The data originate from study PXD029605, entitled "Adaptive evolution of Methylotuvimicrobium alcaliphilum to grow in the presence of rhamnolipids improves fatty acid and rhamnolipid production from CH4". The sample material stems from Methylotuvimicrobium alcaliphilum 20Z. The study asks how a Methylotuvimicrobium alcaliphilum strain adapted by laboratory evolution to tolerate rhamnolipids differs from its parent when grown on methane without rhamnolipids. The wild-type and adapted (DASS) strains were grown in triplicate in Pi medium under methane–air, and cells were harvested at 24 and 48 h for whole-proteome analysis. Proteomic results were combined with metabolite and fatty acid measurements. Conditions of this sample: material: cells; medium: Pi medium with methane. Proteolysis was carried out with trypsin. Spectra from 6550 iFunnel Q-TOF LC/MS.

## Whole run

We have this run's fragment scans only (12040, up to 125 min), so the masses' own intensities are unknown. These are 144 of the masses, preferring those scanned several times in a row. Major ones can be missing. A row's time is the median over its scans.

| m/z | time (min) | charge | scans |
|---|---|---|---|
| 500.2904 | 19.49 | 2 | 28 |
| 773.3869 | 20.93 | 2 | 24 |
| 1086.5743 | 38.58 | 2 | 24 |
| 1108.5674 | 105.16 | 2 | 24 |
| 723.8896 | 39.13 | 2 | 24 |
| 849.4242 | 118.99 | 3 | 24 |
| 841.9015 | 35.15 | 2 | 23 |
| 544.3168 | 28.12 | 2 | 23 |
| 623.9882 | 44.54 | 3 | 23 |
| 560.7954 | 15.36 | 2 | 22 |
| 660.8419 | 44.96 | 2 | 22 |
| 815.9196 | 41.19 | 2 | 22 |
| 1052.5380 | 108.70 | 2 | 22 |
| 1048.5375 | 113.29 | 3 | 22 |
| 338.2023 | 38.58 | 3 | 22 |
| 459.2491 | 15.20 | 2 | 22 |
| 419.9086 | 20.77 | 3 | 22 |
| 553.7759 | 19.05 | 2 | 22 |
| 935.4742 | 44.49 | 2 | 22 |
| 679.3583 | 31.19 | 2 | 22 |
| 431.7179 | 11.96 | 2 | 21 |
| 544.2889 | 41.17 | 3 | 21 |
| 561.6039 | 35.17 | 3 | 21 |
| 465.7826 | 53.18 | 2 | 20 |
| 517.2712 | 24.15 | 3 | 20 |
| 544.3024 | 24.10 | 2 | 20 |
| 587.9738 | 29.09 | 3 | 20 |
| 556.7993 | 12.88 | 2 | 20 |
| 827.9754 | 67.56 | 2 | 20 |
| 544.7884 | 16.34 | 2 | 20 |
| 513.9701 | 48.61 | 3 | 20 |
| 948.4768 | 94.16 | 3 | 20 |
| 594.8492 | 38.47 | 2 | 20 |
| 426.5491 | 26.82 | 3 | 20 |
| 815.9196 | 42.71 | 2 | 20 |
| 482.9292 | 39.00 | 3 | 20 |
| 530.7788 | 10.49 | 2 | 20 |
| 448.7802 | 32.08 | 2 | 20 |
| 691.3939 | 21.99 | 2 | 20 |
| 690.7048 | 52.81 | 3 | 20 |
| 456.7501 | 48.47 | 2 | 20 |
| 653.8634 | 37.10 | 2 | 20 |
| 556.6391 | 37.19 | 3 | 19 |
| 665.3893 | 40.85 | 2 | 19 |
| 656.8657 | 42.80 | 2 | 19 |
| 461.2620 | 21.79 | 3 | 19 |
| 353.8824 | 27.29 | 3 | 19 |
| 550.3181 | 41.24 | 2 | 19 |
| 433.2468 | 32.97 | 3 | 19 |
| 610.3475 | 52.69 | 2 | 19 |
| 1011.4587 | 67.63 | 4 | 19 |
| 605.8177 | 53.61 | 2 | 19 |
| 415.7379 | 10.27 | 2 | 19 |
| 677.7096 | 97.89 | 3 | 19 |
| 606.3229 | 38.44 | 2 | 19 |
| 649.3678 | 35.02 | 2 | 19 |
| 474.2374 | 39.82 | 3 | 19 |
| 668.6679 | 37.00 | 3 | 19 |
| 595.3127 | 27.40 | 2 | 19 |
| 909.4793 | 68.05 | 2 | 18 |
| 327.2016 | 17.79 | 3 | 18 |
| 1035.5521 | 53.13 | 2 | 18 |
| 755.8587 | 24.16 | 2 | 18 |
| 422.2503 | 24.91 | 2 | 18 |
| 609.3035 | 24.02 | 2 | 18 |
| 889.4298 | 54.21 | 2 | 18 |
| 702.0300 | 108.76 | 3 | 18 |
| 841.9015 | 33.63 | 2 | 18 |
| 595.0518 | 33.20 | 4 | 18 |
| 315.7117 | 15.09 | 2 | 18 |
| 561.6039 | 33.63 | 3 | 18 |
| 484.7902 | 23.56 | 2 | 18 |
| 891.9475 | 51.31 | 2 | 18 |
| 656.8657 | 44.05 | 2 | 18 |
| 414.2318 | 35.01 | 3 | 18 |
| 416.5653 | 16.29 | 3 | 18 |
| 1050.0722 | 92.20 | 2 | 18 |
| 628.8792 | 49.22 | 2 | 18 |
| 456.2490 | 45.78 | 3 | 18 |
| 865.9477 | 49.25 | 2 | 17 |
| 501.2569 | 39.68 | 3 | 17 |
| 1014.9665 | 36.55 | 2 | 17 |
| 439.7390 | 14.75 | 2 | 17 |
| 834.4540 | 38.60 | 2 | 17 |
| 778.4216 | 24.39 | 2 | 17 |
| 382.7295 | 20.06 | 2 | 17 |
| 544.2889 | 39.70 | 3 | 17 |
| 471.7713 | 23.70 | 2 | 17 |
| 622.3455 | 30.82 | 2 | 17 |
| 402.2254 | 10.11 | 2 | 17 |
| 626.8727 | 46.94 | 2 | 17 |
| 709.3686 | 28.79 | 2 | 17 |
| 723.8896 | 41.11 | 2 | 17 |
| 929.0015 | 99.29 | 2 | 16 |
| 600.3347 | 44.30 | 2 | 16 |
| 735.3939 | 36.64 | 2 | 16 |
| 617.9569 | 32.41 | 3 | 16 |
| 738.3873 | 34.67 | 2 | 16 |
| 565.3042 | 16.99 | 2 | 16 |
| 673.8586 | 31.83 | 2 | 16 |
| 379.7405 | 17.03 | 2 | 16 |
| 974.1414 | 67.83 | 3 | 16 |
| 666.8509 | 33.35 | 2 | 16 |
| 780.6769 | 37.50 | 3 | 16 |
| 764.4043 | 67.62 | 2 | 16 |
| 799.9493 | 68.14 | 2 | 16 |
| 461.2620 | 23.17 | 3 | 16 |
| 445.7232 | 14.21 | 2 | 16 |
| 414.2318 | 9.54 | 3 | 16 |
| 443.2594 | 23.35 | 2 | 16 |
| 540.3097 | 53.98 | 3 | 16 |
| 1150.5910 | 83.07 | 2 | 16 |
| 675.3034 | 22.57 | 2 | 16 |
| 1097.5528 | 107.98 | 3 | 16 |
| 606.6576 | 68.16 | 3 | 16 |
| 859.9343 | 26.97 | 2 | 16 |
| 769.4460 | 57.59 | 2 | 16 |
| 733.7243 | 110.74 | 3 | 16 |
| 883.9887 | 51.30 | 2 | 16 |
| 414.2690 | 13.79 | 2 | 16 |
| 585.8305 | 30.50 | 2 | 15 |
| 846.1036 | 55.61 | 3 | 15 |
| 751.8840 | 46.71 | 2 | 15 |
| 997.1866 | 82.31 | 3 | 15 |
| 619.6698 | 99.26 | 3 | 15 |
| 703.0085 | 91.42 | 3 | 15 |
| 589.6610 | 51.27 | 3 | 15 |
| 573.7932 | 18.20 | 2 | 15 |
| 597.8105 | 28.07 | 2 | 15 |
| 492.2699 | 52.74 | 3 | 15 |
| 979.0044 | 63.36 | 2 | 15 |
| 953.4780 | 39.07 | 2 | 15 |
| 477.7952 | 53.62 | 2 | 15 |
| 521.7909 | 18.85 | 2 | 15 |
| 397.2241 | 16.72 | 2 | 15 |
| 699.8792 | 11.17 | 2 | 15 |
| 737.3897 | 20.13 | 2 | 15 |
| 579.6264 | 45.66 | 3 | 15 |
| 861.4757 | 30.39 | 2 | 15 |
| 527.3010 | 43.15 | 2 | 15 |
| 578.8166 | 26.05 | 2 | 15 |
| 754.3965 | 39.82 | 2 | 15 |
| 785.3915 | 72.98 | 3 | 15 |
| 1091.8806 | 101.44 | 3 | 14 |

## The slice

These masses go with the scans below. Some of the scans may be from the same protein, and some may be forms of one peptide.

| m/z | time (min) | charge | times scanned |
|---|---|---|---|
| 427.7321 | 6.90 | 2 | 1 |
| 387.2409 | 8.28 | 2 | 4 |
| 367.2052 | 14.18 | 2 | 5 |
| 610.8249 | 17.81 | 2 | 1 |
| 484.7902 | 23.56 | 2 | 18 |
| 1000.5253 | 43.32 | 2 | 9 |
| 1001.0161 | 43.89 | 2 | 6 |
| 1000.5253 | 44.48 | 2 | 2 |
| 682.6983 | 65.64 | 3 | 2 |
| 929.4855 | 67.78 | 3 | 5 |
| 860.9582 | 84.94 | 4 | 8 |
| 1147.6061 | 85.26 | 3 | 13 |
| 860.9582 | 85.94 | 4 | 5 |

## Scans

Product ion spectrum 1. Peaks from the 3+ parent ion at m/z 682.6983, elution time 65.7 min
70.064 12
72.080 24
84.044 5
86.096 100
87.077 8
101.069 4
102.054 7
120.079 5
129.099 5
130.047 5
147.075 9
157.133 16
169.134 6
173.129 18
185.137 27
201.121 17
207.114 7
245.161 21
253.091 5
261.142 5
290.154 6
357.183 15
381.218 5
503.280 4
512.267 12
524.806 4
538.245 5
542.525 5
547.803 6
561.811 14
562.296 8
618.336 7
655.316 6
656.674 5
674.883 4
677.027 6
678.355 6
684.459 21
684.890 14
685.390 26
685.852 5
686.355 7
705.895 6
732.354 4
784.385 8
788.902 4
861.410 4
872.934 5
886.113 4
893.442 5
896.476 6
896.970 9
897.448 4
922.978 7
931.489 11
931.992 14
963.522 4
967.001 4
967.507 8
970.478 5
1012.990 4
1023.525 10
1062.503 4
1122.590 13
Identified fragments:
538.245,y4
784.385,y6
970.478,y8
732.354,y12++
788.902,y13++
931.489,y16++
967.001,y17++
963.522,b9
655.316,y11-NH3++
922.978,y16-NH3++
157.133,a2
677.027,precursor-NH3+++
72.080,imm(V)
84.044,imm(E-H2O)
86.096,imm(L/I)
101.069,imm(Q)
102.054,imm(E)
120.079,imm(F)
931.992,y16++ 13C
967.507,y17++ 13C
Candidates:
- LAATILHDQLSVFVDFEK (confidence 0.90)

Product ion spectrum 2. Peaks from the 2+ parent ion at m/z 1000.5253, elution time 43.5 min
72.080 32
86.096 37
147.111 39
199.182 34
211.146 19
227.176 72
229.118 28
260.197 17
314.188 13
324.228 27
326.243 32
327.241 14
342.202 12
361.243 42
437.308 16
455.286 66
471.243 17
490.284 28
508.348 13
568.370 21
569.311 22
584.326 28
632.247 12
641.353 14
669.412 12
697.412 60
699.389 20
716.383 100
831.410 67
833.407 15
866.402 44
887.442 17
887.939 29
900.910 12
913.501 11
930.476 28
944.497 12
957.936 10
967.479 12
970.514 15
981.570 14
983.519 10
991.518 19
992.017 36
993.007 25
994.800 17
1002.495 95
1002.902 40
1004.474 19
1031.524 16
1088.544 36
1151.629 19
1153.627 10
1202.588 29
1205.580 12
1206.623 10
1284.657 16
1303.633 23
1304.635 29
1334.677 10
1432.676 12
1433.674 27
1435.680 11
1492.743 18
Identified fragments:
147.111,y1
260.197,y2
361.243,y3
490.284,y4
716.383,y6
831.410,y7
930.476,y8
1031.524,y9
1088.544,y10
1202.588,y11
1303.633,y12
1432.676,y13
887.442,y16++
227.176,b2
326.243,b3
455.286,b4
568.370,b5
697.412,b6
1284.657,b12
1151.629,b11-H2O
1492.743,b14-H2O
199.182,a2
991.518,precursor-H2O++
992.017,precursor-NH3++
229.118,internal VE
342.202,internal IVE
471.243,internal VELE
72.080,imm(V)
86.096,imm(L/I)
887.939,y16++ 13C
1304.635,y12 13C
Candidates:
- LIVELETNGTVDPEETIK (confidence 0.99)

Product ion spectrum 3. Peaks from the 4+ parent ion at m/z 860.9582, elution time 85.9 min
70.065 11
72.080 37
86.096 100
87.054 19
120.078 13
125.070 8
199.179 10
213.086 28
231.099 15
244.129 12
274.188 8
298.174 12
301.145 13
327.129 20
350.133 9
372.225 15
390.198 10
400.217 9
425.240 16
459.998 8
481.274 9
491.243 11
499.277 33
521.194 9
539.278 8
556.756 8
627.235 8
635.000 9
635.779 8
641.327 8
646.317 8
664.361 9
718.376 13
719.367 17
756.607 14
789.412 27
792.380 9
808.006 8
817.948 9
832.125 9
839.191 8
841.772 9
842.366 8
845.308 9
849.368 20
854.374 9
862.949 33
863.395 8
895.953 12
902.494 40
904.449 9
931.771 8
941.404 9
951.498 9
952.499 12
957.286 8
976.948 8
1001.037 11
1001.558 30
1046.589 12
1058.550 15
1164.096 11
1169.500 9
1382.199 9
Identified fragments:
390.198,y3
491.243,y4
718.376,y6
789.412,y7
902.494,y8
1001.558,y9
244.129,b3
301.145,b4
400.217,b5
951.498,b19++
1001.037,b20++
1164.096,b23++
817.948,y15-H2O++
1058.550,y19-NH3++
481.274,b6-H2O
952.499,b11-H2O
372.225,a5
213.086,internal PD
327.129,internal NPD
425.240,internal PDLV
70.065,imm(P)
72.080,imm(V)
86.096,imm(L/I)
87.054,imm(N)
Candidates:
- SGVGVVTAADIQLPHDVEIVNPDLVIANLTQDK (confidence 0.90)

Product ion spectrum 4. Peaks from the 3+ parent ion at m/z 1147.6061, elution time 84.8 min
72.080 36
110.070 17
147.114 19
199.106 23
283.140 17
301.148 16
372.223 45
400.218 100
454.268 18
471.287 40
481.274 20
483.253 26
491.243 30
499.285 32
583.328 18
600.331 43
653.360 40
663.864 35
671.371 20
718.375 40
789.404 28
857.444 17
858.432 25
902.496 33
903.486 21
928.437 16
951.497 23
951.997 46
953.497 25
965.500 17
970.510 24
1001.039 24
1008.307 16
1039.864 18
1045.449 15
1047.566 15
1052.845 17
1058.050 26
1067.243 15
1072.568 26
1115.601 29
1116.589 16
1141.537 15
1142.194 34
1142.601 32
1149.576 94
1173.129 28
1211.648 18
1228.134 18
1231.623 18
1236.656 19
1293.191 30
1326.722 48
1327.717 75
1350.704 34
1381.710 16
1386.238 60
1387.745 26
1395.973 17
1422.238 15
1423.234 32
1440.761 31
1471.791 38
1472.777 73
Same neutral mass as scan 3, at another charge. The peaks in common include that scan's b4, b5, b19++, b20++, y4, y6, y7 and y8.
Identified fragments:
147.114,y1
491.243,y4
718.375,y6
789.404,y7
902.496,y8
1326.722,y12
663.864,y12++
1440.761,y13
1115.601,y20++
1471.791,y27++
301.148,b4
400.218,b5
499.285,b6
600.331,b7
671.371,b8
857.444,b10
970.510,b11
1211.648,b13
951.497,b19++
1001.039,b20++
1058.050,b21++
283.140,b4-H2O
481.274,b6-H2O
653.360,b8-H2O
372.223,a5
471.287,a6
72.080,imm(V)
110.070,imm(H)
951.997,b19++ 13C
1327.717,y12 13C
Candidates:
- SGVGVVTAADIQLPHDVEIVNPDLVIANLTQDK (confidence 0.98)

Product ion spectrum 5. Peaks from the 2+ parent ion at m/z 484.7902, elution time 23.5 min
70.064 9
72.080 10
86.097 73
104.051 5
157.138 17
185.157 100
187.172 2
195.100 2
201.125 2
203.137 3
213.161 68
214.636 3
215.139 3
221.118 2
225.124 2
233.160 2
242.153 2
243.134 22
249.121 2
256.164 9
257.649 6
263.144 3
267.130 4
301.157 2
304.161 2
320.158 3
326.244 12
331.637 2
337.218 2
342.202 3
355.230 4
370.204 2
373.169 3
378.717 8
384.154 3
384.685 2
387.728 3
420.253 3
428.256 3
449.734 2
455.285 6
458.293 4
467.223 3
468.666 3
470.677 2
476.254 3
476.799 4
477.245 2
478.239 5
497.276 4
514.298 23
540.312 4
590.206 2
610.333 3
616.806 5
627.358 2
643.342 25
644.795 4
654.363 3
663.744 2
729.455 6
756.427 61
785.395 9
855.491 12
Identified fragments:
304.161,y2
514.298,y4
257.649,y4++
643.342,y5
756.427,y6
378.717,y6++
855.491,y7
428.256,y7++
213.161,b2
326.244,b3
455.285,b4
497.276,y4-NH3
370.204,y6-NH3++
215.139,internal IE-CO
225.124,internal IE-H2O
243.134,internal IE
342.202,internal VIE
70.064,imm(P)
72.080,imm(V)
86.097,imm(L/I)
Candidates:
- IVIEPLER (confidence 0.99)

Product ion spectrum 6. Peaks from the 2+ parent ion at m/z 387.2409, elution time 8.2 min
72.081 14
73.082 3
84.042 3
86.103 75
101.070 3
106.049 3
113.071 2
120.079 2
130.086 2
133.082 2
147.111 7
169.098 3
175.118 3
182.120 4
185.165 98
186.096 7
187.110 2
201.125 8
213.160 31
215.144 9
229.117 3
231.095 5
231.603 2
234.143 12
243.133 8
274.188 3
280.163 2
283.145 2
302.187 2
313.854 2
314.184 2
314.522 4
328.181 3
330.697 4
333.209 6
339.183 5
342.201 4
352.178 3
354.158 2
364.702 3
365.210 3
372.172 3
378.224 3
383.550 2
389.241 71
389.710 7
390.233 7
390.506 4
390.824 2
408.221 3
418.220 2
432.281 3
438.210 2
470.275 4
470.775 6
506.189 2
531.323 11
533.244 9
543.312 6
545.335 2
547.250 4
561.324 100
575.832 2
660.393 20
Identified fragments:
147.111,y1
234.143,y2
333.209,y3
432.281,y4
561.324,y5
660.393,y6
330.697,y6++
213.160,b2
342.201,b3
130.086,y1-NH3
543.312,y5-H2O
185.165,a2
229.117,internal VE
72.081,imm(V)
Candidates:
- LVEVVSK (confidence 0.99)

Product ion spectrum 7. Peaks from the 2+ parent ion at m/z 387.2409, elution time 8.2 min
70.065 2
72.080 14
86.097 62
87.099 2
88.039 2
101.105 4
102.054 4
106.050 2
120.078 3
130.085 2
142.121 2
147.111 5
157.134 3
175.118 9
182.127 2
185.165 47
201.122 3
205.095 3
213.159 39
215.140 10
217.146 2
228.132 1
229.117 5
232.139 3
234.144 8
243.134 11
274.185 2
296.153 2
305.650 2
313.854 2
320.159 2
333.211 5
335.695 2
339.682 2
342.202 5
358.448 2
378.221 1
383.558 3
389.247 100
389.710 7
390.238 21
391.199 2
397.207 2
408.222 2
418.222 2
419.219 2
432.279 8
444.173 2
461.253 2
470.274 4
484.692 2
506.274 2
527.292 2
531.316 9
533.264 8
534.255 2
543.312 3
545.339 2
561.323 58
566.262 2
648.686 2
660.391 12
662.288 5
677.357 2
The same precursor as scan 6 and at about the same time. The peaks in common include that scan's b2, b3, y1, y2, y3, y4, y5 and y6.
Identified fragments:
147.111,y1
234.144,y2
333.211,y3
432.279,y4
561.323,y5
660.391,y6
213.159,b2
342.202,b3
130.085,y1-NH3
543.312,y5-H2O
185.165,a2
201.122,internal VE-CO
229.117,internal VE
72.080,imm(V)
86.097,imm(L/I)
102.054,imm(E)
87.099,imm(L/I) 13C
Candidates:
- LVEVVSK (confidence 0.99)

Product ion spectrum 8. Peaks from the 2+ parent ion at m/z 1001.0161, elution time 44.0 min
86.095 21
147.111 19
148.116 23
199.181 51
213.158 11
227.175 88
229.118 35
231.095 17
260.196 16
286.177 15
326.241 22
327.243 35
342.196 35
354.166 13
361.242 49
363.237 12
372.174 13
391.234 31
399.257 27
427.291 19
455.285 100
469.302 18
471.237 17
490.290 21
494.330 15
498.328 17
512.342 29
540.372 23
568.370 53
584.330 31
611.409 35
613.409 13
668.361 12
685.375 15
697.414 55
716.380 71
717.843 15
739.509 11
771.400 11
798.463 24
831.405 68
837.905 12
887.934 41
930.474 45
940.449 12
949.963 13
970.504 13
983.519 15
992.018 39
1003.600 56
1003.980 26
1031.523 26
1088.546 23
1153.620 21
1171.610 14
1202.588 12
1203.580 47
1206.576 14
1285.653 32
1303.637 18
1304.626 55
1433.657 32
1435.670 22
Compared with scan 2, this peptide measures about 0.98 Da heavier. Shared peaks include scan 2's y2, y3, y4, y6, y7, y8, y9 and y10. Shifted by that mass, divided by the ion's charge: scan 2's b12 to 1285.653, y11 to 1203.580, y12 to 1304.626, y13 to 1433.657, y16++ to 887.934.
Identified fragments:
147.111,y1
260.196,y2
361.242,y3
490.290,y4
716.380,y6
831.405,y7
930.474,y8
1031.523,y9
1088.546,y10
1203.580,y11
1304.626,y12
1433.657,y13
887.934,y16++
227.175,b2
326.241,b3
455.285,b4
568.370,b5
697.414,b6
798.463,b7
970.504,b9
1285.653,b12
199.181,a2
427.291,a4
540.372,a5
992.018,precursor-H2O++
213.158,internal IV
229.118,internal VE
231.095,internal ET
354.166,internal ELE-H2O
372.174,internal ELE
86.095,imm(L/I)
Candidates:
- LIVELETN(+0.98)GTVDPEETIK (confidence 0.95)

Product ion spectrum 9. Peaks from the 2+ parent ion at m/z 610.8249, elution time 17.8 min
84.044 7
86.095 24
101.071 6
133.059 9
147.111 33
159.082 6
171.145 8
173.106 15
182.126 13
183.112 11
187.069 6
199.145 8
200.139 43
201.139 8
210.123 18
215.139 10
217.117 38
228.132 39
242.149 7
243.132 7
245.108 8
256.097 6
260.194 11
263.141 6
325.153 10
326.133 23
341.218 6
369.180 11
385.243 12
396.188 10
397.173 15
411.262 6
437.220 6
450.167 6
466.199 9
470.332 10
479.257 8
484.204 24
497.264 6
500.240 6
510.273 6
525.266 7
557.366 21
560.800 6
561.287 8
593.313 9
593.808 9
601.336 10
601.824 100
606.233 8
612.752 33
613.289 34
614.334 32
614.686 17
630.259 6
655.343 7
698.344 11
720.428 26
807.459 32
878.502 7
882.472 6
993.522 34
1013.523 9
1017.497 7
Identified fragments:
147.111,y1
260.194,y2
470.332,y4
557.366,y5
720.428,y6
807.459,y7
878.502,y8
993.522,y9
497.264,y9++
228.132,b2
210.123,b2-H2O
325.153,b3-H2O
326.133,b3-NH3
396.188,b4-H2O
397.173,b4-NH3
484.204,b5-NH3
101.071,a1
200.139,a2
601.824,precursor-H2O++
187.069,internal DA
411.262,internal SPII
84.044,imm(Q-NH3)
86.095,imm(L/I)
Candidates:
- QVDASYSPIIK (confidence 0.99)

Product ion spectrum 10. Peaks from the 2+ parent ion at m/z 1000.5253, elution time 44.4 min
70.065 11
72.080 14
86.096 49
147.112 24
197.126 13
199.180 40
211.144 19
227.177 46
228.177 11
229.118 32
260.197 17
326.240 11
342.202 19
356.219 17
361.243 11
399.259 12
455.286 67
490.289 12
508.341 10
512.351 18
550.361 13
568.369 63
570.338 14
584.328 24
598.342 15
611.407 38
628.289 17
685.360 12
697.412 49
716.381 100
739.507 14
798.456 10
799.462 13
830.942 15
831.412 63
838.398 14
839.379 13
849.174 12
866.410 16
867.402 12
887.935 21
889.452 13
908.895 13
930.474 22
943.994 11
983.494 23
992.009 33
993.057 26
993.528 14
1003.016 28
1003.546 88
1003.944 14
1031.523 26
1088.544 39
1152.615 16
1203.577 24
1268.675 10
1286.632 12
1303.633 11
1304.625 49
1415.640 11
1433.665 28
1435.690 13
The same precursor as scan 2. Shared peaks include that scan's y3, y4, y6, y7, y8, y9, y10 and y12.
Identified fragments:
147.112,y1
260.197,y2
361.243,y3
490.289,y4
716.381,y6
831.412,y7
930.474,y8
1031.523,y9
1088.544,y10
1303.633,y12
227.177,b2
326.240,b3
455.286,b4
568.369,b5
697.412,b6
798.456,b7
1415.640,y13-NH3
550.361,b5-H2O
1152.615,b11-NH3
199.180,a2
992.009,precursor-NH3++
229.118,internal VE
342.202,internal IVE
70.065,imm(P)
72.080,imm(V)
86.096,imm(L/I)
Candidates:
- LIVELETNGTVDPEETIK (confidence 0.99)

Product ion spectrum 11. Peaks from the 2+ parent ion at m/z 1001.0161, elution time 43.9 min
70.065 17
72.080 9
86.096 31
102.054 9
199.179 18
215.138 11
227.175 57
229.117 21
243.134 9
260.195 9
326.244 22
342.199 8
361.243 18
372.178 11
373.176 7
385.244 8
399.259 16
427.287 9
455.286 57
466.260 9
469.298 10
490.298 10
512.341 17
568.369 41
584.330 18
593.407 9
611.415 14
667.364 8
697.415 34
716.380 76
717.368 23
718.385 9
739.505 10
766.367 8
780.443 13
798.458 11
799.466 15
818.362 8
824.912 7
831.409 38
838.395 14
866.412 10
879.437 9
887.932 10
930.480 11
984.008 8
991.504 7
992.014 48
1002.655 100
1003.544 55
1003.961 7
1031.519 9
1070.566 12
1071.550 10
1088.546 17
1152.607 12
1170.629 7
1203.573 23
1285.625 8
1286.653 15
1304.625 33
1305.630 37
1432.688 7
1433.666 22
The same precursor as scan 8 and at about the same time. The peaks in common include that scan's y7, y8, y9, y10, y11, y12, y13 and y16++.
Identified fragments:
260.195,y2
361.243,y3
716.380,y6
831.409,y7
930.480,y8
1031.519,y9
1088.546,y10
1203.573,y11
1304.625,y12
1433.666,y13
838.395,y15++
887.932,y16++
227.175,b2
326.244,b3
455.286,b4
568.369,b5
697.415,b6
798.458,b7
1071.550,b10
1170.629,b11
780.443,b7-H2O
1152.607,b11-H2O
199.179,a2
992.014,precursor-H2O++
215.138,internal TI
229.117,internal VE
243.134,internal EL
342.199,internal IVE
372.178,internal ELE
70.065,imm(P)
72.080,imm(V)
86.096,imm(L/I)
102.054,imm(E)
1305.630,y12 13C
Candidates:
- LIVELETN(+0.98)GTVDPEETIK (confidence 0.99)

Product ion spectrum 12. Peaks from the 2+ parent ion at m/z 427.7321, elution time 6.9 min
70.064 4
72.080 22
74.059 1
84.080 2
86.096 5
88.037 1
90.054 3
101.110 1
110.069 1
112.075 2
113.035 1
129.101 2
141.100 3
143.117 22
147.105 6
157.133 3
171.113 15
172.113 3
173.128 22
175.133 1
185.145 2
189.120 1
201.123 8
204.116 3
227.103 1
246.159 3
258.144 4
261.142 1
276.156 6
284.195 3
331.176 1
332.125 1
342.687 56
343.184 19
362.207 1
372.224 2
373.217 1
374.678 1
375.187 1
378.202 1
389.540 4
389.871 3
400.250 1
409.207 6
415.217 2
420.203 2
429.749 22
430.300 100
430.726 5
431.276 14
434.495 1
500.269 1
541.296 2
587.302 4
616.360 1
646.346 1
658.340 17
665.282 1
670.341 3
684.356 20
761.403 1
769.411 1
Identified fragments:
276.156,y2
587.302,y5
684.356,y6
342.687,y6++
378.202,y7++
171.113,b2
258.144,y2-H2O
143.117,a2
409.207,internal PPVD
70.064,imm(P)
72.080,imm(V)
84.080,imm(K-NH3)
Candidates:
- VAPPVDEK (confidence 0.95)

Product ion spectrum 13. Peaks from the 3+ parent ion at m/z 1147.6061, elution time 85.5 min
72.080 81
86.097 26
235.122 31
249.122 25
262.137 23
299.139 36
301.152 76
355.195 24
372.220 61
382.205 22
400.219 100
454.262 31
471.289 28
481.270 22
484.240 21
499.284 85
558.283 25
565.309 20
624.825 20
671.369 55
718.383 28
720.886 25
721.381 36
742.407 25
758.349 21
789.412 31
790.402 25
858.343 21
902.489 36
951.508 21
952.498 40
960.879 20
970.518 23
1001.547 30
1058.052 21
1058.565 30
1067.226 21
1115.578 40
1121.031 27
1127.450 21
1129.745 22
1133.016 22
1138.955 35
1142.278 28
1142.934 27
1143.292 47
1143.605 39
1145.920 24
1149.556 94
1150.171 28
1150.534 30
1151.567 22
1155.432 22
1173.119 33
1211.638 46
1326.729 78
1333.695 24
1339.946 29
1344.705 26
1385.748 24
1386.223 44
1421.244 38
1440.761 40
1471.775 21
Same precursor as scan 4. The peaks in common include that scan's b21++, y6, y7, y8, y12, y13, y20++ and y27++.
Identified fragments:
262.137,y2
718.383,y6
789.412,y7
902.489,y8
1001.547,y9
1326.729,y12
1440.761,y13
720.886,y13++
1115.578,y20++
1385.748,y25++
1421.244,y26++
1471.775,y27++
301.152,b4
400.219,b5
499.284,b6
671.369,b8
742.407,b9
970.518,b11
951.508,b19++
1058.052,b21++
1058.565,y19-NH3++
382.205,b5-H2O
481.270,b6-H2O
952.498,b11-H2O
1211.638,b24-H2O++
372.220,a5
471.289,a6
72.080,imm(V)
86.097,imm(L/I)
721.381,y13++ 13C
Candidates:
- SGVGVVTAADIQLPHDVEIVNPDLVIANLTQDK (confidence 0.99)

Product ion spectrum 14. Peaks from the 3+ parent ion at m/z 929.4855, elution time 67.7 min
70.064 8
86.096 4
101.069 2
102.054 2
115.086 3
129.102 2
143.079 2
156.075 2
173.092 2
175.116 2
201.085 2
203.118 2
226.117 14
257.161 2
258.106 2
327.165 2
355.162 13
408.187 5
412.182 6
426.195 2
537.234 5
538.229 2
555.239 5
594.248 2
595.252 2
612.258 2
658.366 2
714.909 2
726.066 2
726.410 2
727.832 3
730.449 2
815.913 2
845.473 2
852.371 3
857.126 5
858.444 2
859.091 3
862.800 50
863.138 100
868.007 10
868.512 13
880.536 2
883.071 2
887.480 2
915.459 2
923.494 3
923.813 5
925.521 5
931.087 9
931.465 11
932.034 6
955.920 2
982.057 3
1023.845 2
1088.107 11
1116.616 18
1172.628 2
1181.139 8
Identified fragments:
175.116,y1
730.449,y6
845.473,y7
868.007,y15++
925.521,y16++
982.057,y17++
1088.107,y19++
1116.616,y20++
1181.139,y21++
862.800,y23+++
201.085,b2
426.195,b4
555.239,b5
612.258,b6
815.913,b15++
257.161,y2-NH3
1172.628,y21-NH3++
408.187,b4-H2O
537.234,b5-H2O
594.248,b6-H2O
102.054,a1
173.092,a2
923.494,precursor-H2O+++
923.813,precursor-NH3+++
355.162,internal PQE
412.182,internal PQEG
70.064,imm(P)
86.096,imm(L/I)
101.069,imm(Q)
863.138,y23+++ 13C
868.512,y15++ 13C
Candidates:
- EAPQEGPDIDPVLLRPVDDLELTVR (confidence 0.90)

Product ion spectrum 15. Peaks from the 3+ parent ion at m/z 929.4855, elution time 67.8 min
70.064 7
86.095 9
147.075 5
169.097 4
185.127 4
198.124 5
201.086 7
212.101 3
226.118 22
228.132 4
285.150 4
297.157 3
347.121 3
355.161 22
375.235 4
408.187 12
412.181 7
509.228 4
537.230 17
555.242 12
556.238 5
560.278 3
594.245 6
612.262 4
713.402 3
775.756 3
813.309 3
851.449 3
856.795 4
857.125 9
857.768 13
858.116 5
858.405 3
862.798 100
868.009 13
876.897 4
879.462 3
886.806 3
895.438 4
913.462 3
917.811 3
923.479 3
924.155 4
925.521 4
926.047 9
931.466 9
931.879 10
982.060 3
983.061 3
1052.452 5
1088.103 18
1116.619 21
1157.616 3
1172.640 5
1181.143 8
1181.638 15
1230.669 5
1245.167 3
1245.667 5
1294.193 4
Same precursor as scan 14 and at about the same time. Recurring here: scan 14's b6, y15++, y16++, y17++, y19++, y20++, y21++ and y23+++.
Identified fragments:
375.235,y3
713.402,y12++
868.009,y15++
925.521,y16++
982.060,y17++
1088.103,y19++
1116.619,y20++
1181.143,y21++
1245.167,y22++
862.798,y23+++
201.086,b2
555.242,b5
612.262,b6
1052.452,b10
408.187,b4-H2O
537.230,b5-H2O
594.245,b6-H2O
923.479,precursor-H2O+++
297.157,internal APQ
355.161,internal PQE
412.181,internal PQEG
70.064,imm(P)
86.095,imm(L/I)
1181.638,y21++ 13C
1245.667,y22++ 13C
Candidates:
- EAPQEGPDIDPVLLRPVDDLELTVR (confidence 0.90)

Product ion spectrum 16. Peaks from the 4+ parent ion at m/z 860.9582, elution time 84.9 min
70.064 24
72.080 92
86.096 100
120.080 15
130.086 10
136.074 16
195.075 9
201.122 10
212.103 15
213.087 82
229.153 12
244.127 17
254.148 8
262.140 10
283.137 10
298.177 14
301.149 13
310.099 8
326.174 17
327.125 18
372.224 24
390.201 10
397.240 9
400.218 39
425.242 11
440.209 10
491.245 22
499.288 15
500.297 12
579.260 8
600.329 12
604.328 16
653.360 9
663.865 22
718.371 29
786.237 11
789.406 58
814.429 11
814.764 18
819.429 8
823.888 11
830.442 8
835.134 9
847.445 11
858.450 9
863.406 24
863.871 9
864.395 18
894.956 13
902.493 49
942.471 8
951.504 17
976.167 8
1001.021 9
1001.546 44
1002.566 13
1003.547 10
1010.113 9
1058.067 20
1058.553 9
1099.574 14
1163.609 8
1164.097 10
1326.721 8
Same precursor as scan 3. Recurring here: scan 3's b20++, b23++, y3, y4, y6, y7, y8 and y9.
Identified fragments:
262.140,y2
390.201,y3
491.245,y4
604.328,y5
718.371,y6
789.406,y7
902.493,y8
1001.546,y9
1326.721,y12
663.865,y12++
1099.574,y31+++
244.127,b3
301.149,b4
400.218,b5
499.288,b6
600.329,b7
830.442,b17++
894.956,b18++
951.504,b19++
1001.021,b20++
1058.067,b21++
1164.097,b23++
130.086,y1-NH3
1058.553,y19-NH3++
1163.609,y21-NH3++
283.137,b4-H2O
653.360,b8-H2O
372.224,a5
201.122,internal VT
212.103,internal NP
213.087,internal PD
70.064,imm(P)
72.080,imm(V)
86.096,imm(L/I)
Candidates:
- SGVGVVTAADIQLPHDVEIVNPDLVIANLTQDK (confidence 0.99)

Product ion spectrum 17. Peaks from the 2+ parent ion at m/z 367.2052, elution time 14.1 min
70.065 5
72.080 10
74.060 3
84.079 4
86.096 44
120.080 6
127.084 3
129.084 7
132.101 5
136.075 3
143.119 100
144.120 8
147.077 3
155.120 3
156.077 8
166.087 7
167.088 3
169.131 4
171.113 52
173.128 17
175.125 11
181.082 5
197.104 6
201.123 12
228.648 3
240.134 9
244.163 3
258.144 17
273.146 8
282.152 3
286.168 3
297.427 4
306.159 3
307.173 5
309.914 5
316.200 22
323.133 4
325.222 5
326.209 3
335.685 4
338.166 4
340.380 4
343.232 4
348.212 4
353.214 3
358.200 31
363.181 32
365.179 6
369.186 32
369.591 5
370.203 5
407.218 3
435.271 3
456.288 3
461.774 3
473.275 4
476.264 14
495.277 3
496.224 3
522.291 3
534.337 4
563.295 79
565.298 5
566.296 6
Identified fragments:
306.159,y2
363.181,y3
476.264,y4
563.295,y5
282.152,y5++
171.113,b2
258.144,b3
273.146,y5-H2O++
240.134,b3-H2O
353.214,b4-H2O
143.119,a2
358.200,precursor-H2O++
173.128,internal LS-CO
201.123,internal LS
86.096,imm(L/I)
Candidates:
- GLSLGMR (confidence 0.85)
- anything else (confidence 0.15)

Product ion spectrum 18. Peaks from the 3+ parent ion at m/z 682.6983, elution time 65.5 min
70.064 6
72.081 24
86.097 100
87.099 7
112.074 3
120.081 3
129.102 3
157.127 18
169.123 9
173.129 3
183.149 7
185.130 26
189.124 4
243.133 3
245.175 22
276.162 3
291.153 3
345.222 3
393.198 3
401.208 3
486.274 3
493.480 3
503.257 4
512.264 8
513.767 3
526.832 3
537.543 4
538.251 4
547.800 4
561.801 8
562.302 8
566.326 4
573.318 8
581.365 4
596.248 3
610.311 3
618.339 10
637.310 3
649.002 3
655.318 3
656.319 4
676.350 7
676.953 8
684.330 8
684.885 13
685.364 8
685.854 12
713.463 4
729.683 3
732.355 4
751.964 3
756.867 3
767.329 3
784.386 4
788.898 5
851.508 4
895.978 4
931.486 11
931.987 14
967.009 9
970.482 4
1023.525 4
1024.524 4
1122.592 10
Same precursor as scan 1 and at about the same time. Shared peaks include scan 1's y4, y6, y8, y12++, y13++, y16++ and y17++.
Identified fragments:
538.251,y4
637.310,y5
784.386,y6
970.482,y8
732.355,y12++
788.898,y13++
895.978,y15++
931.486,y16++
967.009,y17++
185.130,b2
129.102,y1-H2O
655.318,y11-NH3++
573.318,b11-H2O++
72.081,imm(V)
86.097,imm(L/I)
120.081,imm(F)
87.099,imm(L/I) 13C
931.987,y16++ 13C
Candidates:
- LAATILHDQLSVFVDFEK (confidence 0.99)

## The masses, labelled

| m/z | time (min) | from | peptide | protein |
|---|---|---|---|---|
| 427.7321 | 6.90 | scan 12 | VAPPVDEK | rpoA |
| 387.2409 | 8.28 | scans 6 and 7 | LVEVVSK | rpoA |
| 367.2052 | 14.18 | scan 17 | GLSLGMR | rpoA |
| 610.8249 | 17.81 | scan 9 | QVDASYSPIIK | rpoA |
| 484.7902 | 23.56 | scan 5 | IVIEPLER | rpoA |
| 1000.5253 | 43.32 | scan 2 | LIVELETNGTVDPEETIK | rpoA |
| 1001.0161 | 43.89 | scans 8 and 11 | LIVELETN(+0.98)GTVDPEETIK | rpoA |
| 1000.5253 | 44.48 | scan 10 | LIVELETNGTVDPEETIK | rpoA |
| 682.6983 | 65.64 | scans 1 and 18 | LAATILHDQLSVFVDFEK | rpoA |
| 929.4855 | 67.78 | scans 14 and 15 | EAPQEGPDIDPVLLRPVDDLELTVR | rpoA |
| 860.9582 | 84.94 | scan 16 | SGVGVVTAADIQLPHDVEIVNPDLVIANLTQDK | rpoA |
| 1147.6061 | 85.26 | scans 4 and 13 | SGVGVVTAADIQLPHDVEIVNPDLVIANLTQDK | rpoA |
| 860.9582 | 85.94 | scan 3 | SGVGVVTAADIQLPHDVEIVNPDLVIANLTQDK | rpoA |

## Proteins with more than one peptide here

- Scans 1, 2, 3, 4, 5, 6, 7, 8, 9, 10, 11, 12, 13, 14, 15, 16, 17 and 18: 9 peptides of DNA-directed RNA polymerase subunit alpha (rpoA, G4STJ4). These scans cover residues 13-19, 26-33, 105-137, 170-180, 199-267 and 313-319 of its 336 residues.